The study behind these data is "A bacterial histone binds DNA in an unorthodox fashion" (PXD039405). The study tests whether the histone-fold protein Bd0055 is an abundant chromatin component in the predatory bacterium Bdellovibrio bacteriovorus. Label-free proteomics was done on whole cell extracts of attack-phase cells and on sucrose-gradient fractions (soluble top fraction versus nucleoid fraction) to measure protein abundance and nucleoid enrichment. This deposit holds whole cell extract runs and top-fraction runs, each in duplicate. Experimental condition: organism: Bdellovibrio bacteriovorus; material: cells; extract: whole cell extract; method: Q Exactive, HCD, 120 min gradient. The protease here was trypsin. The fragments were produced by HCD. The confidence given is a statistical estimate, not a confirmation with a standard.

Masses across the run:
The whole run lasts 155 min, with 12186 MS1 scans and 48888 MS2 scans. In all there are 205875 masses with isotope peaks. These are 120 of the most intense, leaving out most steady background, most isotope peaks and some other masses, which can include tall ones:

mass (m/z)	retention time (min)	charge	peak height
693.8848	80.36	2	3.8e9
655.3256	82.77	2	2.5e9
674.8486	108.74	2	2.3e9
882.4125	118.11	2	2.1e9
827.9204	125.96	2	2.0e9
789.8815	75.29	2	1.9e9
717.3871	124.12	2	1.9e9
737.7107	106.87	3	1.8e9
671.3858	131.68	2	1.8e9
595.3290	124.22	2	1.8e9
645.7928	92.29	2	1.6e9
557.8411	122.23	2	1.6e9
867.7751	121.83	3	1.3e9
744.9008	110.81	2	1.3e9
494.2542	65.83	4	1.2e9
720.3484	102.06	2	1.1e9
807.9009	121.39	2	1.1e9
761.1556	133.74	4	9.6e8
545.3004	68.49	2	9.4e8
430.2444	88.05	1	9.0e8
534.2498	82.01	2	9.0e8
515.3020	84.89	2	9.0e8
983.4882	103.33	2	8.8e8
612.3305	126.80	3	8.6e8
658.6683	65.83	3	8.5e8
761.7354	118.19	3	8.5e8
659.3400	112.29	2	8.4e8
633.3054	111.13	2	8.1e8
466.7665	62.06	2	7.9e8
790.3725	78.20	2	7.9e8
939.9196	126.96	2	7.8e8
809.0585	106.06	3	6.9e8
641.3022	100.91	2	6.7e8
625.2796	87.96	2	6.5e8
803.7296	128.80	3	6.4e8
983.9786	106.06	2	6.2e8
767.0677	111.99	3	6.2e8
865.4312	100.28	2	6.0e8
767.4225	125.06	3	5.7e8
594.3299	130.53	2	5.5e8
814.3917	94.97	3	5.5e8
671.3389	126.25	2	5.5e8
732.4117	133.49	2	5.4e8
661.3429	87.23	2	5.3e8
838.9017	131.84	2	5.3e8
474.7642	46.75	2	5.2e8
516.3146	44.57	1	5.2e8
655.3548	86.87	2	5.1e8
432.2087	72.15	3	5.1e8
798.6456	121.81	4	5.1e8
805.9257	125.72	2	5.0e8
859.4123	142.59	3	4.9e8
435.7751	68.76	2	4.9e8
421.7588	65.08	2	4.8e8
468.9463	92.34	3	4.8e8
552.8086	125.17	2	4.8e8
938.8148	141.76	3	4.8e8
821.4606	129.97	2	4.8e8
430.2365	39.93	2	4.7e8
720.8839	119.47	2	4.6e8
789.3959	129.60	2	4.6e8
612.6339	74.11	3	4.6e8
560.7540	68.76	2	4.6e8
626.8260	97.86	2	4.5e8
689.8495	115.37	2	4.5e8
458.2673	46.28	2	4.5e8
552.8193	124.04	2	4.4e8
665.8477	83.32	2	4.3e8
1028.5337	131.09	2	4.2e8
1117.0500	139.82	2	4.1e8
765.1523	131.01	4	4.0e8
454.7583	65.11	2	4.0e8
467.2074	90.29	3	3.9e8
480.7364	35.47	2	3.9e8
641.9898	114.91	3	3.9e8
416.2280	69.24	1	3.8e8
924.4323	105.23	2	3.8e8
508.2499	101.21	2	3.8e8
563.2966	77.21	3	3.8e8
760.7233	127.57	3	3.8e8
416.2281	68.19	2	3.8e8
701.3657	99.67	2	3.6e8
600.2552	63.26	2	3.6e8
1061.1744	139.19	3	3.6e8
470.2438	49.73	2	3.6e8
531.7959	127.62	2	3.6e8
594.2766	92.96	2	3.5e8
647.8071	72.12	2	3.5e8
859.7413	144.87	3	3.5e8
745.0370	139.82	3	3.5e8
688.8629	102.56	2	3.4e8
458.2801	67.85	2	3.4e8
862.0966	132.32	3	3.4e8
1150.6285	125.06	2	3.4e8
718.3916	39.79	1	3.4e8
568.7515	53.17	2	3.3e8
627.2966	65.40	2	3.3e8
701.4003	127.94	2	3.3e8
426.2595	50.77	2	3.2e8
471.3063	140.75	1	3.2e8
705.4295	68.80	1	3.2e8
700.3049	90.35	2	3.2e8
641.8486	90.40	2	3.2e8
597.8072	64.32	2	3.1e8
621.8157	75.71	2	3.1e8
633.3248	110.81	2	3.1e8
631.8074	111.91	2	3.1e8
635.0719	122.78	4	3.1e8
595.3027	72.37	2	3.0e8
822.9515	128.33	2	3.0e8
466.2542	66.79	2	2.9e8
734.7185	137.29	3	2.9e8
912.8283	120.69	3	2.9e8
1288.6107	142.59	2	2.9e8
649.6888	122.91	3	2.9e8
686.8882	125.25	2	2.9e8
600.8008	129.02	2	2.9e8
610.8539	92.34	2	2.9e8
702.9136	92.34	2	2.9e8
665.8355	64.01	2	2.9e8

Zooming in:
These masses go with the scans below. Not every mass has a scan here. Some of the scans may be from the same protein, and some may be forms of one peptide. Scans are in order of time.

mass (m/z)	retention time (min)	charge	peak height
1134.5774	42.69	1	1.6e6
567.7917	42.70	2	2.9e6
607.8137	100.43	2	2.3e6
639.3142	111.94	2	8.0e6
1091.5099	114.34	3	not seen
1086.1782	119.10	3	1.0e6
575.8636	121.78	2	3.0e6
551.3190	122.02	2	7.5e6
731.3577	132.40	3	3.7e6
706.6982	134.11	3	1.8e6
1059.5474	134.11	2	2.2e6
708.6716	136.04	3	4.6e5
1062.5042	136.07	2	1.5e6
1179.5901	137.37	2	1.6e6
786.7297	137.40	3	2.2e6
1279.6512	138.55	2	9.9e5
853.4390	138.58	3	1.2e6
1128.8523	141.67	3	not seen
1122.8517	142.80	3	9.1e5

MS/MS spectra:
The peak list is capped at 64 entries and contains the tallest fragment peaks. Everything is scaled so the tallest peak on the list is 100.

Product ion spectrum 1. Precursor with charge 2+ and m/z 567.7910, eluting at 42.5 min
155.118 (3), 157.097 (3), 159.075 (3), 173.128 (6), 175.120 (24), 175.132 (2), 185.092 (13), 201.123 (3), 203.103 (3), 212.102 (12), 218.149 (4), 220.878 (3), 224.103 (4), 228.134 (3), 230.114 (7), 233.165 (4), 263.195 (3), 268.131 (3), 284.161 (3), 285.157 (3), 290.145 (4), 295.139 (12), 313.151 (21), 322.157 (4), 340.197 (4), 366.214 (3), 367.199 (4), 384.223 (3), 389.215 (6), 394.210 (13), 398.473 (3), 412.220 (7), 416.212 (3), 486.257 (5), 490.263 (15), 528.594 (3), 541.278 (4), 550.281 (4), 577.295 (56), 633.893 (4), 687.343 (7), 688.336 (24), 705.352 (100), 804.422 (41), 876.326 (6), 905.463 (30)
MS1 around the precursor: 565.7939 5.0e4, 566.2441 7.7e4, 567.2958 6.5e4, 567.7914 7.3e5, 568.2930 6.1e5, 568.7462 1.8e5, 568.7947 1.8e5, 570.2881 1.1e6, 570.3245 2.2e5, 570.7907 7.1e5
Assignments: 175.12 y(1) | 290.15 y(2) | 389.22 y(3) | 490.26 y(4) | 577.30 y(5) | 705.35 y(6) | 804.42 y(7) | 905.46 y(8) | 230.11 b(3) | 687.34 y(6)-H2O | 212.10 b(3)-H2O | 313.15 b(4)-H2O | 412.22 b(5)-H2O | 159.08 int(GT) | 173.13 int(TV-CO) | 185.09 int(TT-H2O) | 201.12 int(TV) | 203.10 int(TT) | 228.13 int(VQ) | 416.21 int(TVQS)
Peptide call: AGTTVQSTVDR
Confidence: 0.99
Protein: Protein BatD (batD, Q6MJI6)

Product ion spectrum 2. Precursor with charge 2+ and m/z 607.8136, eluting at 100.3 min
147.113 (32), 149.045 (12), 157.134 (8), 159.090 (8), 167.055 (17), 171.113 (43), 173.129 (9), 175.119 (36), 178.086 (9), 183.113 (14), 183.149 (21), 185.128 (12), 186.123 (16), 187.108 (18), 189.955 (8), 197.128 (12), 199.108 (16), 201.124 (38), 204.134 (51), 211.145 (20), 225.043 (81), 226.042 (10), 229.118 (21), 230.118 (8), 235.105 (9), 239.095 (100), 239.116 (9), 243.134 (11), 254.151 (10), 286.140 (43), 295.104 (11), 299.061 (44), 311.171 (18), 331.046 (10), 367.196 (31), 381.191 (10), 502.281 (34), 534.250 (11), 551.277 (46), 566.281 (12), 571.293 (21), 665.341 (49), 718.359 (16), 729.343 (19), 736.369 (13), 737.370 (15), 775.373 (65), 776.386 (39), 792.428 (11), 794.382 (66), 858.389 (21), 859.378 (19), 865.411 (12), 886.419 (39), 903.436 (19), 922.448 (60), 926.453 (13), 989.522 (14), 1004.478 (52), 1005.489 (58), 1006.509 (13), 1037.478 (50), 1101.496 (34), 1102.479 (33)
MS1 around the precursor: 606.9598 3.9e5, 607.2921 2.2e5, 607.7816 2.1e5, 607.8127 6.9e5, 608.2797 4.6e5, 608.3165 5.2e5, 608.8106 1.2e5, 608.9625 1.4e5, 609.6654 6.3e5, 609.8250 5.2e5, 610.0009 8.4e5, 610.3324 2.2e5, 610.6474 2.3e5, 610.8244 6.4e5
Assignments: 147.11 y(1) | 204.13 y(2) | 367.20 y(3) | 571.29 y(5) | 718.36 y(6) | 775.37 y(7) | 903.44 y(8) | 1004.48 y(9) | 551.28 y(10)++ | 211.15 b(2) | 186.12 y(2)-H2O | 187.11 y(2)-NH3 | 886.42 y(8)-NH3 | 183.15 a(2) | 1005.49 y(9) isotope
Peptide call: LPTQGFGFYGK
Confidence: 0.99
Protein: Protein BatD (batD, Q6MJI6)

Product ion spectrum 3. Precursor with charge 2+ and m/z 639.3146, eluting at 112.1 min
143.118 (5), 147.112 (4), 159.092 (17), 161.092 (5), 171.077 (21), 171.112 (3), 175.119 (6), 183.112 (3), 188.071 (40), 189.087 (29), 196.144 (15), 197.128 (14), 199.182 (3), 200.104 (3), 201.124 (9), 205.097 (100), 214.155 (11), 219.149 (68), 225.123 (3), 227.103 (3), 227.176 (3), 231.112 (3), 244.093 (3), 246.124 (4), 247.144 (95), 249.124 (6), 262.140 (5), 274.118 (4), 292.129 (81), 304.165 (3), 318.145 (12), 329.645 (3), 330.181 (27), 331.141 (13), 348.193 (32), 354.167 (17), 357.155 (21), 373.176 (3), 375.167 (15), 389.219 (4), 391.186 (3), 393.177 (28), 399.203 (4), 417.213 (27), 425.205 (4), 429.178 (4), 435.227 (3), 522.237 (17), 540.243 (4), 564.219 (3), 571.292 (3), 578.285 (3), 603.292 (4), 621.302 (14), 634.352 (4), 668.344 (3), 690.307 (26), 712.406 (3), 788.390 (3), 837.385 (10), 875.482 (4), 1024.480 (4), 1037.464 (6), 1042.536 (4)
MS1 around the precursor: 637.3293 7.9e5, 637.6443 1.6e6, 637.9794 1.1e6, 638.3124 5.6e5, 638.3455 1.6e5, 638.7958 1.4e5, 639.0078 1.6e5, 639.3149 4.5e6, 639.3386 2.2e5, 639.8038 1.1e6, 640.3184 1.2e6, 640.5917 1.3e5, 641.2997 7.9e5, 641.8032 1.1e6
Assignments: none
Peptide call: unidentified

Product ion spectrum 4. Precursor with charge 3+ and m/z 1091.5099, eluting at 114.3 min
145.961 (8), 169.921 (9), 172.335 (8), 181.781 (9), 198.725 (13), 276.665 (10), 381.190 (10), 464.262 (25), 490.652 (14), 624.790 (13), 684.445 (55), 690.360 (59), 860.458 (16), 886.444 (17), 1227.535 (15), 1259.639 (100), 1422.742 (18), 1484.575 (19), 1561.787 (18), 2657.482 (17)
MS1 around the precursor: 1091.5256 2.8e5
Assignments: 464.26 y(4) | 690.36 y(6) | 860.46 y(8) | 1259.64 y(12) | 886.44 b(7)
Peptide call: LLQQQM(+15.99)QGQQQEDYGGYPNSTGLPEAAFR selected as M+2
Confidence: 0.55
Protein: Protein BatD (batD, Q6MJI6), if the peptide is right

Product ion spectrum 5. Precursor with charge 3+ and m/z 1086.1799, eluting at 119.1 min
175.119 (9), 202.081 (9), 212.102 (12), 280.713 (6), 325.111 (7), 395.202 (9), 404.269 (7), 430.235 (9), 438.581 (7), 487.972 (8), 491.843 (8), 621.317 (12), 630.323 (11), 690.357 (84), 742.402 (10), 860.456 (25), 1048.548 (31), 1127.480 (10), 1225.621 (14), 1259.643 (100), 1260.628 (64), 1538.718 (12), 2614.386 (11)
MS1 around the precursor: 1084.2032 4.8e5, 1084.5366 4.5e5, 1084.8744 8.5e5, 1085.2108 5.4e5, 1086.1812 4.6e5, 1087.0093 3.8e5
Assignments: 175.12 y(1) | 690.36 y(6) | 860.46 y(8) | 1048.55 y(10) | 1259.64 y(12) | 630.32 y(12)++ | 742.40 b(6) | 621.32 y(12)-H2O++ | 1538.72 b(13)-NH3 | 202.08 int(NS) | 212.10 int(PN)
Peptide call: LLQQQMQGQQQEDYGGYPNSTGLPEAAFR selected as M+2
Confidence: 0.60
Protein: Protein BatD (batD, Q6MJI6), if the peptide is right

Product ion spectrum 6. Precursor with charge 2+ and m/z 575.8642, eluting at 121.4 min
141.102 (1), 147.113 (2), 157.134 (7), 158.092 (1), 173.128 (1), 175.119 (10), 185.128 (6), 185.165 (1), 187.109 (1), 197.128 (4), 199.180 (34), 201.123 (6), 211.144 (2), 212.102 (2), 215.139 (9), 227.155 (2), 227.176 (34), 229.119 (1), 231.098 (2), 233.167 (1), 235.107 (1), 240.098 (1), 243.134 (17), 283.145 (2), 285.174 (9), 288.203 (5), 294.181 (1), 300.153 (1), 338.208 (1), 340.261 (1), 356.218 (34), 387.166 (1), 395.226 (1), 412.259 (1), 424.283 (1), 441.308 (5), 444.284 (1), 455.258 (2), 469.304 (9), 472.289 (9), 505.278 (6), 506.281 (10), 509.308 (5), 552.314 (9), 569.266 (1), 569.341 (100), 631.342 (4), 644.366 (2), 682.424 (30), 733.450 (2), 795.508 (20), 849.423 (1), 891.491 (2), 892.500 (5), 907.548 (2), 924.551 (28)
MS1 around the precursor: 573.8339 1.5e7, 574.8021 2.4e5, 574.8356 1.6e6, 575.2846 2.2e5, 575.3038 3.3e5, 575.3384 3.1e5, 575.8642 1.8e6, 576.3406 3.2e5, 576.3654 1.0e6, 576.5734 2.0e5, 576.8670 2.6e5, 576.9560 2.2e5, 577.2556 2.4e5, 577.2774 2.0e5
Assignments: 175.12 y(1) | 288.20 y(2) | 472.29 y(4) | 569.34 y(5) | 285.17 y(5)++ | 682.42 y(6) | 795.51 y(7) | 924.55 y(8) | 227.18 b(2) | 356.22 b(3) | 469.30 b(4) | 158.09 y(1)-NH3 | 455.26 y(4)-NH3 | 552.31 y(5)-NH3 | 338.21 b(3)-H2O | 199.18 a(2) | 441.31 a(4) | 173.13 int(SI-CO) | 201.12 int(SI) | 211.14 int(IP) | 215.14 int(LE-CO) | 243.13 int(LE) | 395.23 int(IPPS)
Peptide call: LLEIIPPSIR
Confidence: 0.99
Protein: Protein BatD (batD, Q6MJI6)

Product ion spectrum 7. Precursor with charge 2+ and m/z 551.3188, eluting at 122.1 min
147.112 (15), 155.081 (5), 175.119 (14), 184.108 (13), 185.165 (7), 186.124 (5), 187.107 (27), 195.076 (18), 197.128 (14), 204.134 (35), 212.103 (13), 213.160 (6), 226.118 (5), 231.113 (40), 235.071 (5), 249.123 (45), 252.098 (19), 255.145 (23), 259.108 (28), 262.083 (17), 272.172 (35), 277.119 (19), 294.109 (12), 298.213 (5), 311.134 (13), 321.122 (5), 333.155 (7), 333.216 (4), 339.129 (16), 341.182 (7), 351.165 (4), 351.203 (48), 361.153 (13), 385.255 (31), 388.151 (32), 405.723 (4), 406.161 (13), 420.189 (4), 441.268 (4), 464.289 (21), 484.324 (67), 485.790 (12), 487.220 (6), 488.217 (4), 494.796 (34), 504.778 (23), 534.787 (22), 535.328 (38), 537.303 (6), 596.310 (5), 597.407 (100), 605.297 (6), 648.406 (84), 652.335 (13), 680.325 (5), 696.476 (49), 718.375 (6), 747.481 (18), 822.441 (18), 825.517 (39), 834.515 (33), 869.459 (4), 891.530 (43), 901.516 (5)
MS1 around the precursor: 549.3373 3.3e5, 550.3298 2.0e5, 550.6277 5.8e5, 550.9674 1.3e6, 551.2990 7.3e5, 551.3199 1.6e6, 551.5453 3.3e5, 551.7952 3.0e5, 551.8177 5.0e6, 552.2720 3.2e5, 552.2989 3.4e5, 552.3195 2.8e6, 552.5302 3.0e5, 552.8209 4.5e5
Assignments: 175.12 y(1) | 272.17 y(2) | 385.26 y(3) | 484.32 y(4) | 597.41 y(5) | 696.48 y(6) | 825.52 y(7) | 277.12 b(2) | 406.16 b(3) | 255.15 y(2)-NH3 | 259.11 b(2)-H2O | 388.15 b(3)-H2O | 487.22 b(4)-H2O | 249.12 a(2) | 441.27 int(EVLV)
Peptide call: EFEVLVIPR
Confidence: 0.99
Protein: Protein BatD (batD, Q6MJI6)

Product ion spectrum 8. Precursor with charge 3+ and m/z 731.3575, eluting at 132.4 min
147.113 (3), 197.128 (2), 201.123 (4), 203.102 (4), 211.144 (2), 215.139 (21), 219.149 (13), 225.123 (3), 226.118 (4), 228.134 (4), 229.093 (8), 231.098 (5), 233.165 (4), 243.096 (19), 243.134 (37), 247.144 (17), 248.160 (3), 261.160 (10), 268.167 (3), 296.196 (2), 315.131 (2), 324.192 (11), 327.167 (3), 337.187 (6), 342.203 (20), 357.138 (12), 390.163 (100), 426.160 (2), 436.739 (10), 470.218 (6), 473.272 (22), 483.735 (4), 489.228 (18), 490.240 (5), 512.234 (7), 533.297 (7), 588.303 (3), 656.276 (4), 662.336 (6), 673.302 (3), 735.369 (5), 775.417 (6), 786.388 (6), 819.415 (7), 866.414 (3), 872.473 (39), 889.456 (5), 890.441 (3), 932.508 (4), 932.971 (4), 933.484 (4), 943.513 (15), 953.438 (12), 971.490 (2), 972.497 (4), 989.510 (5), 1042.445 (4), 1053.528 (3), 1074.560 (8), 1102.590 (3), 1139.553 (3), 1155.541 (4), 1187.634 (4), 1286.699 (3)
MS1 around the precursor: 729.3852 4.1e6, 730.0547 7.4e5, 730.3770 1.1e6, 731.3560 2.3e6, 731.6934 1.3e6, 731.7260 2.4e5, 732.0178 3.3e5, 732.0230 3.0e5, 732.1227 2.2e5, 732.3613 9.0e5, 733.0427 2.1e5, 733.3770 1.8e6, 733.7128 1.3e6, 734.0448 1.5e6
Assignments: 147.11 y(1) | 248.16 y(2) | 473.27 y(4) | 588.30 y(5) | 735.37 y(6) | 866.41 y(7) | 953.44 y(8) | 1139.55 y(10) | 315.13 b(3) | 673.30 b(6) | 786.39 b(7) | 1053.53 b(10) | 228.13 y(4)-H2O++ | 426.16 b(4)-NH3 | 656.28 b(6)-NH3
Peptide call: QEGQMVLPGLSVSMFDPQTK
Confidence: 0.90
Protein: Protein BatD (batD, Q6MJI6)

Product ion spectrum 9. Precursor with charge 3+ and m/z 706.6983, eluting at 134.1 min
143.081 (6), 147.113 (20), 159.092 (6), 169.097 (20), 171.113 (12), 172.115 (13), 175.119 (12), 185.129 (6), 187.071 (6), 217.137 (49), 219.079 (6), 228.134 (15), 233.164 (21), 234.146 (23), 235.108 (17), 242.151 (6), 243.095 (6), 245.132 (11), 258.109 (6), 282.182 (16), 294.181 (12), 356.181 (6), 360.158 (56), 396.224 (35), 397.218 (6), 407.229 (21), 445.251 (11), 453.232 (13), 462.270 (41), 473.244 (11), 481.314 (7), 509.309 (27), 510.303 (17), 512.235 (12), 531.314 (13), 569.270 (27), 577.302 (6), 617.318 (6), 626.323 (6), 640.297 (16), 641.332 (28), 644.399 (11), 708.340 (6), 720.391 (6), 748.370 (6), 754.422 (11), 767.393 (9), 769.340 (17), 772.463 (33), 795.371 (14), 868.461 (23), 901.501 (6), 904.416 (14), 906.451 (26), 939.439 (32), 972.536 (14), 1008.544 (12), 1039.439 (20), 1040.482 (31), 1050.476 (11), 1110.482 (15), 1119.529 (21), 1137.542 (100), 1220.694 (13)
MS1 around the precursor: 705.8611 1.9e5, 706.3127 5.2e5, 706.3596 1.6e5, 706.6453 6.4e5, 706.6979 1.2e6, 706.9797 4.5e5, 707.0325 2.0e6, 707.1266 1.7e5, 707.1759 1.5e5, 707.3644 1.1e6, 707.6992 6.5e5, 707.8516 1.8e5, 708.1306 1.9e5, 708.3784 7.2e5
Assignments: 147.11 y(1) | 234.15 y(2) | 512.24 y(4) | 640.30 y(5) | 769.34 y(6) | 939.44 y(8) | 1040.48 y(9) | 1137.54 y(10) | 569.27 y(10)++ | 245.13 b(2) | 360.16 b(3) | 473.24 b(4) | 641.33 b(6) | 754.42 b(7) | 868.46 b(8) | 1119.53 y(10)-H2O | 217.14 a(2) | 445.25 a(4) | 169.10 int(PA) | 171.11 int(GL) | 185.13 int(AL) | 228.13 int(LN) | 258.11 int(EQ) | 282.18 int(LPA) | 396.22 int(PALN) | 509.31 int(PALNL)
Peptide call: MIDLPALNLPTGLEQYDSK
Confidence: 0.99
Protein: Protein BatD (batD, Q6MJI6)

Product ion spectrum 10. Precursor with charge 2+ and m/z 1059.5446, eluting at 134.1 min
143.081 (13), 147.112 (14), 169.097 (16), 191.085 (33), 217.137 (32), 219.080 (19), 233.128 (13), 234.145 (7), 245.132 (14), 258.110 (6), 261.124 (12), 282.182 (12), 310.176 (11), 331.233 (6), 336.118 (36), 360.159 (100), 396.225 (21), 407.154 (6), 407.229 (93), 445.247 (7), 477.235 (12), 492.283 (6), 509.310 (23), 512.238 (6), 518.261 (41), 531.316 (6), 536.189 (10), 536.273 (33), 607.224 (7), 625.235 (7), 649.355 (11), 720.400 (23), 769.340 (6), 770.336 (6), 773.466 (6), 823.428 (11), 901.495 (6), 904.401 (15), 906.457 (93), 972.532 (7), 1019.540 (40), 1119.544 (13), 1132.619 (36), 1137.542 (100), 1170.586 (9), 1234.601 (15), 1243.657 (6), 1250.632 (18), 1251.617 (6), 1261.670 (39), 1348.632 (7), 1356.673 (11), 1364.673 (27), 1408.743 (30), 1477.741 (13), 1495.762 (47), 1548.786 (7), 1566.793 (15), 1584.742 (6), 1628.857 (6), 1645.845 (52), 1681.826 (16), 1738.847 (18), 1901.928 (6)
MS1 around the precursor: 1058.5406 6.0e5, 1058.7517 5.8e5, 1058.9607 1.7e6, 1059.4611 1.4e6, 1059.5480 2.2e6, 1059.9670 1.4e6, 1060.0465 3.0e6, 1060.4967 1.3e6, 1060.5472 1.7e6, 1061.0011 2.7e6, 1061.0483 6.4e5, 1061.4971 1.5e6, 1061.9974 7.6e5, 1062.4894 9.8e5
The same neutral mass as scan 9, in a different charge state and at about the same time. The peaks in common include scan 9's b(2), b(3), y(1), y(2), y(4), y(6) and y(10).
Assignments: 147.11 y(1) | 234.15 y(2) | 512.24 y(4) | 769.34 y(6) | 1137.54 y(10) | 1250.63 y(11) | 1364.67 y(12) | 1477.74 y(13) | 1548.79 y(14) | 1645.85 y(15) | 823.43 y(15)++ | 245.13 b(2) | 360.16 b(3) | 1119.54 y(10)-H2O | 217.14 a(2) | 282.18 int(LPA) | 396.23 int(PALN) | 407.15 int(QYD) | 509.31 int(PALNL)
Peptide call: MIDLPALNLPTGLEQYDSK
Confidence: 0.99
Protein: Protein BatD (batD, Q6MJI6)
Probably co-isolated: MGSEEYWDM(+15.99)AEGALAEALK, charge 2, m/z 1058.96; its peaks: 331.23 y(3) | 531.32 y(5) | 901.50 y(9) | 972.53 y(10) | 1234.60 y(12)

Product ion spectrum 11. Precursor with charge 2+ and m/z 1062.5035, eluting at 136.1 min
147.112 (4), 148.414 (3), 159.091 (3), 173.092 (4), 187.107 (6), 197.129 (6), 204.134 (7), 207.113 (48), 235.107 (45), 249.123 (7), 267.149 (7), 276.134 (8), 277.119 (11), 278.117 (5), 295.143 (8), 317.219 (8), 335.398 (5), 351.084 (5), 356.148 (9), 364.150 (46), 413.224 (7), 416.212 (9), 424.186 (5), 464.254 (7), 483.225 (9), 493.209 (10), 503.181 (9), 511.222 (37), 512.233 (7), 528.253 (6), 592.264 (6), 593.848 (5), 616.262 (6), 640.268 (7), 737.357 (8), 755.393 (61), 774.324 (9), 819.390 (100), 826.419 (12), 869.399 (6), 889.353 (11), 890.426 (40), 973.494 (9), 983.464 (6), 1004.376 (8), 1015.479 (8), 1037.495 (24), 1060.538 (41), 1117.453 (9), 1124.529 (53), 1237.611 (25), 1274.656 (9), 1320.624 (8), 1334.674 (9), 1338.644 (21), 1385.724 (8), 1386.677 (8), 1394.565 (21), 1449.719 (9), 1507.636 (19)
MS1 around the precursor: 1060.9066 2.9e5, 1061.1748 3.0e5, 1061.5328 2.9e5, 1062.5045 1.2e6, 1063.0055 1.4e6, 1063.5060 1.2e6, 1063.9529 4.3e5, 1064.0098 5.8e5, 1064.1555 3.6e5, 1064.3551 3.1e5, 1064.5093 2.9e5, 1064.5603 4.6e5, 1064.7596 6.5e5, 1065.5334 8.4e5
Assignments: 147.11 y(1) | 204.13 y(2) | 317.22 y(3) | 464.25 y(4) | 819.39 y(7) | 890.43 y(8) | 1037.50 y(9) | 1124.53 y(10) | 1237.61 y(11) | 235.11 b(2) | 364.15 b(3) | 511.22 b(4) | 187.11 y(2)-NH3 | 755.39 y(7)-CH4SO | 973.49 y(9)-CH4SO | 1274.66 y(12)-CH4SO | 493.21 b(4)-H2O | 640.27 b(5)-H2O | 207.11 a(2) | 483.23 a(4) | 249.12 int(FE-CO) | 267.15 int(FF-CO) | 276.13 int(FQ) | 277.12 int(FE) | 295.14 int(FF) | 424.19 int(FEF) | 503.18 int(PEEM(+15.99)) | 616.26 int(PEEM(+15.99)L)
Peptide call: SFEFFQTLSFAPEEM(+15.99)LGK
Confidence: 0.99
Protein: Protein BatD (batD, Q6MJI6)

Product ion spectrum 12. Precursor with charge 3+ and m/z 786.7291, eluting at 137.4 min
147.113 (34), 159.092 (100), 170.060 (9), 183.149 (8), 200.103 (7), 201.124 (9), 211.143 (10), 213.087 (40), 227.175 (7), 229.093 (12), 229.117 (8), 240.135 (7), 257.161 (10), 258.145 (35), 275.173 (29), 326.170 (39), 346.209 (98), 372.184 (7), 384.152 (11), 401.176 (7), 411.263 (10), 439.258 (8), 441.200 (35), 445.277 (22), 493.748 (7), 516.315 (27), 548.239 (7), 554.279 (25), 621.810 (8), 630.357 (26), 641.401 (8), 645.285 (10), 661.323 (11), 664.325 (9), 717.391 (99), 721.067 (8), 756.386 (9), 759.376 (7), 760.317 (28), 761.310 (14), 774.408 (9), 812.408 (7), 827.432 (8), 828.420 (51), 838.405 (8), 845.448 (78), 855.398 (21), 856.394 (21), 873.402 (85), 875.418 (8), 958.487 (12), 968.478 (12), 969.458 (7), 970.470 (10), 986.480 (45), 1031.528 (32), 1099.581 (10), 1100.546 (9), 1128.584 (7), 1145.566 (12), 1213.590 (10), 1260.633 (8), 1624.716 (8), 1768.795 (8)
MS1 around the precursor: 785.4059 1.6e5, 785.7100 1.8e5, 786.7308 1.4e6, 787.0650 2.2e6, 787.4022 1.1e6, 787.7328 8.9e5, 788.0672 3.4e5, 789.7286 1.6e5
Assignments: 147.11 y(1) | 275.17 y(2) | 346.21 y(3) | 445.28 y(4) | 516.32 y(5) | 630.36 y(6) | 717.39 y(7) | 845.45 y(8) | 1031.53 y(9) | 1145.57 y(10) | 211.14 b(2) | 326.17 b(3) | 439.26 b(4) | 554.28 b(5) | 873.40 b(8) | 986.48 b(9) | 1099.58 b(10) | 1213.59 b(11) | 257.16 y(2)-H2O | 258.15 y(2)-NH3 | 827.43 y(8)-H2O | 828.42 y(8)-NH3 | 855.40 b(8)-H2O | 968.48 b(9)-H2O | 183.15 a(2) | 411.26 a(4) | 958.49 a(9) | 200.10 int(AQ) | 201.12 int(DL-CO) | 213.09 int(PD) | 227.18 int(LL) | 229.09 int(NN) | 229.12 int(DL) | 401.18 int(QSNA) | 441.20 int(PDLD) | 645.29 int(PDLDGF) | 159.09 Imm-W | 856.39 b(8)-H2O isotope
Peptide call: LPDLDGFDLLNNWQSNAVAQK
Confidence: 0.99
Protein: Protein BatD (batD, Q6MJI6)

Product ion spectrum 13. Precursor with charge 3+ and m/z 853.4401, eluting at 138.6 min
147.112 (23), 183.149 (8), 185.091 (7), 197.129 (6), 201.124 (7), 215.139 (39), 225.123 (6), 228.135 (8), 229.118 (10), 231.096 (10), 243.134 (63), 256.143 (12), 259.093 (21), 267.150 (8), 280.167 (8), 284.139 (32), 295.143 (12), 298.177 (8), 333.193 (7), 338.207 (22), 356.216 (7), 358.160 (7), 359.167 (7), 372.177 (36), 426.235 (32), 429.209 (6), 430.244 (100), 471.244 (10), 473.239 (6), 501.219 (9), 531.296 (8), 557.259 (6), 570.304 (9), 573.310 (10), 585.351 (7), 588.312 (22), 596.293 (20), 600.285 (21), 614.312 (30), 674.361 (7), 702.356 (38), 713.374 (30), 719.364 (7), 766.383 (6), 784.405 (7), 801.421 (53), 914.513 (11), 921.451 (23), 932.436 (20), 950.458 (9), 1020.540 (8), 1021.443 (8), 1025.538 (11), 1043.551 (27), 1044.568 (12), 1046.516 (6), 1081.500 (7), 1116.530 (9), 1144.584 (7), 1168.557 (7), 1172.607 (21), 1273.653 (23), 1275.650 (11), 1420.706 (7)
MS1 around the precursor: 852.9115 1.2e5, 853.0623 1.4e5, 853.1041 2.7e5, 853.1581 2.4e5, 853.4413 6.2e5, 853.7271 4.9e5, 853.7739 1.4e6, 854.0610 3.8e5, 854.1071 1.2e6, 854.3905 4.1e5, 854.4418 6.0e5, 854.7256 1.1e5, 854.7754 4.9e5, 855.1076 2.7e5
Assignments: 147.11 y(1) | 333.19 y(2) | 430.24 y(3) | 531.30 y(4) | 588.31 y(5) | 702.36 y(6) | 801.42 y(7) | 914.51 y(8) | 1043.55 y(9) | 1172.61 y(10) | 1273.65 y(11) | 1420.71 y(12) | 243.13 b(2) | 356.22 b(3) | 614.31 b(5) | 713.37 b(6) | 570.30 y(5)-H2O | 784.41 y(7)-NH3 | 1025.54 y(9)-H2O | 766.38 y(13)-NH3++ | 225.12 b(2)-H2O | 338.21 b(3)-H2O | 596.29 b(5)-H2O | 215.14 a(2) | 185.09 int(PS) | 197.13 int(VP) | 201.12 int(SI) | 229.12 int(EV) | 231.10 int(TE) | 256.14 int(PW-CO) | 259.09 int(EE) | 280.17 int(PSI-H2O) | 284.14 int(PW) | 298.18 int(PSI) | 358.16 int(EEV) | 372.18 int(IEE) | 426.24 int(PSIQ) | 471.24 int(IEEV)
Peptide call: EIIEEVPSIQFTEEIVNGTPWK
Confidence: 0.99
Protein: Protein BatD (batD, Q6MJI6)

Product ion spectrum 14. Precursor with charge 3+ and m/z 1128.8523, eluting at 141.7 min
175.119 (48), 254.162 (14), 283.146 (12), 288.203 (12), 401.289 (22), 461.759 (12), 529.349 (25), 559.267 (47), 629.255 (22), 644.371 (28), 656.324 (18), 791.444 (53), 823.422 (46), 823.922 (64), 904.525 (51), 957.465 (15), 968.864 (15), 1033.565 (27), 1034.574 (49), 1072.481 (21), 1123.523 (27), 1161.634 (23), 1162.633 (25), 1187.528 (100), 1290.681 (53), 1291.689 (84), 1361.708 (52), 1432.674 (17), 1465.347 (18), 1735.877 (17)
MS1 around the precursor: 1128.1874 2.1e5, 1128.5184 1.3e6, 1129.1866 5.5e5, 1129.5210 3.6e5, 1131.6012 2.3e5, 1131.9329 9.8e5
Assignments: 175.12 y(1) | 288.20 y(2) | 401.29 y(3) | 529.35 y(4) | 644.37 y(5) | 791.44 y(6) | 904.53 y(7) | 1033.57 y(8) | 1161.63 y(9) | 1290.68 y(10) | 1361.71 y(11) | 254.16 b(2) | 559.27 b(5) | 656.32 b(6) | 957.47 b(9) | 1072.48 b(10) | 1187.53 b(11) | 1123.52 b(11)-CH4SO | 629.26 int(PPGFDD) | 1034.57 y(8) isotope | 1162.63 y(9) isotope | 1291.69 y(10) isotope
Peptide call: RPSM(+15.99)APPGFDDPFESMDQAEQEIFDQLLR selected as M+2
Confidence: 0.98
Protein: Protein BatD (batD, Q6MJI6)

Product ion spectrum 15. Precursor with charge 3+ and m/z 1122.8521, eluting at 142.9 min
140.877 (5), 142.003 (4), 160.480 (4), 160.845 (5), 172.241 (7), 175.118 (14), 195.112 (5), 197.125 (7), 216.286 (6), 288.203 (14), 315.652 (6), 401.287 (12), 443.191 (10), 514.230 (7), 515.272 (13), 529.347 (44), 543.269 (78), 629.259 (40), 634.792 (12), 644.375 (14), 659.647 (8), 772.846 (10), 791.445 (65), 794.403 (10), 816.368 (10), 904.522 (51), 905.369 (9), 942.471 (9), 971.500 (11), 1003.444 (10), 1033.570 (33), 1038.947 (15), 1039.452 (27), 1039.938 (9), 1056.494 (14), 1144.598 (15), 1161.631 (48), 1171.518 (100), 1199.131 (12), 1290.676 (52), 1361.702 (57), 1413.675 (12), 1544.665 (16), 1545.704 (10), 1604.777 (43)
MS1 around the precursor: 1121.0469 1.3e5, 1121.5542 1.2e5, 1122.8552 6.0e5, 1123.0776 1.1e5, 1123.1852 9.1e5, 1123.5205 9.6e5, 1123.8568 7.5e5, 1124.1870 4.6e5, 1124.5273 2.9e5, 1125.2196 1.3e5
Assignments: 175.12 y(1) | 288.20 y(2) | 401.29 y(3) | 529.35 y(4) | 644.38 y(5) | 791.45 y(6) | 904.52 y(7) | 1033.57 y(8) | 1161.63 y(9) | 1290.68 y(10) | 1361.70 y(11) | 1604.78 y(13) | 543.27 b(5) | 794.40 b(8) | 1056.49 b(10) | 1171.52 b(11) | 634.79 b(12)++ | 1544.67 b(14) | 772.85 b(14)++ | 816.37 b(15)++ | 1003.44 b(18)++ | 1038.95 b(19)++ | 1144.60 y(9)-NH3 | 1039.45 b(10)-NH3 | 195.11 int(PP) | 514.23 int(PPGFD) | 629.26 int(PPGFDD)
Peptide call: RPSMAPPGFDDPFESMDQAEQEIFDQLLR
Confidence: 0.99
Protein: Protein BatD (batD, Q6MJI6)

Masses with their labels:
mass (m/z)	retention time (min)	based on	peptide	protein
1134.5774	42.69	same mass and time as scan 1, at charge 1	AGTTVQSTVDR	batD
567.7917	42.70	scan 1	AGTTVQSTVDR	batD
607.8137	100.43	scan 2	LPTQGFGFYGK	batD
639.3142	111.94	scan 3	unlabelled	-
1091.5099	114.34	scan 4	LLQQQM(+15.99)QGQQQEDYGGYPNSTGLPEAAFR selected as M+2 (uncertain)	batD, if the peptide is right
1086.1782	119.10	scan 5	LLQQQMQGQQQEDYGGYPNSTGLPEAAFR selected as M+2 (uncertain)	batD, if the peptide is right
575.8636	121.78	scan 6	LLEIIPPSIR	batD
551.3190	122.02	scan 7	EFEVLVIPR	batD
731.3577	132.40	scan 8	QEGQMVLPGLSVSMFDPQTK	batD
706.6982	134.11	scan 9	MIDLPALNLPTGLEQYDSK	batD
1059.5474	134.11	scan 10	MIDLPALNLPTGLEQYDSK	batD
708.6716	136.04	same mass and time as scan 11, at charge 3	SFEFFQTLSFAPEEM(+15.99)LGK	batD
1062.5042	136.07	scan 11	SFEFFQTLSFAPEEM(+15.99)LGK	batD
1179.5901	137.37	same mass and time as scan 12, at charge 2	LPDLDGFDLLNNWQSNAVAQK	batD
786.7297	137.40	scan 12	LPDLDGFDLLNNWQSNAVAQK	batD
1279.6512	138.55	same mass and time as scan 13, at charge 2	EIIEEVPSIQFTEEIVNGTPWK	batD
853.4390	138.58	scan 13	EIIEEVPSIQFTEEIVNGTPWK	batD
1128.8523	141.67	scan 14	RPSM(+15.99)APPGFDDPFESMDQAEQEIFDQLLR selected as M+2	batD
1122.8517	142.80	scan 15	RPSMAPPGFDDPFESMDQAEQEIFDQLLR	batD

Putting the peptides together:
- Scans 1, 2, 6, 7, 8, 9, 10, 11, 12, 13, 14 and 15: 10 peptides of Protein BatD (batD, Q6MJI6). These scans cover residues 23-33, 61-81, 147-175, 264-285, 315-325, 390-408, 422-450, 596-605 and 615-632 of its 660 residues. Scans 4 and 5 may belong here too.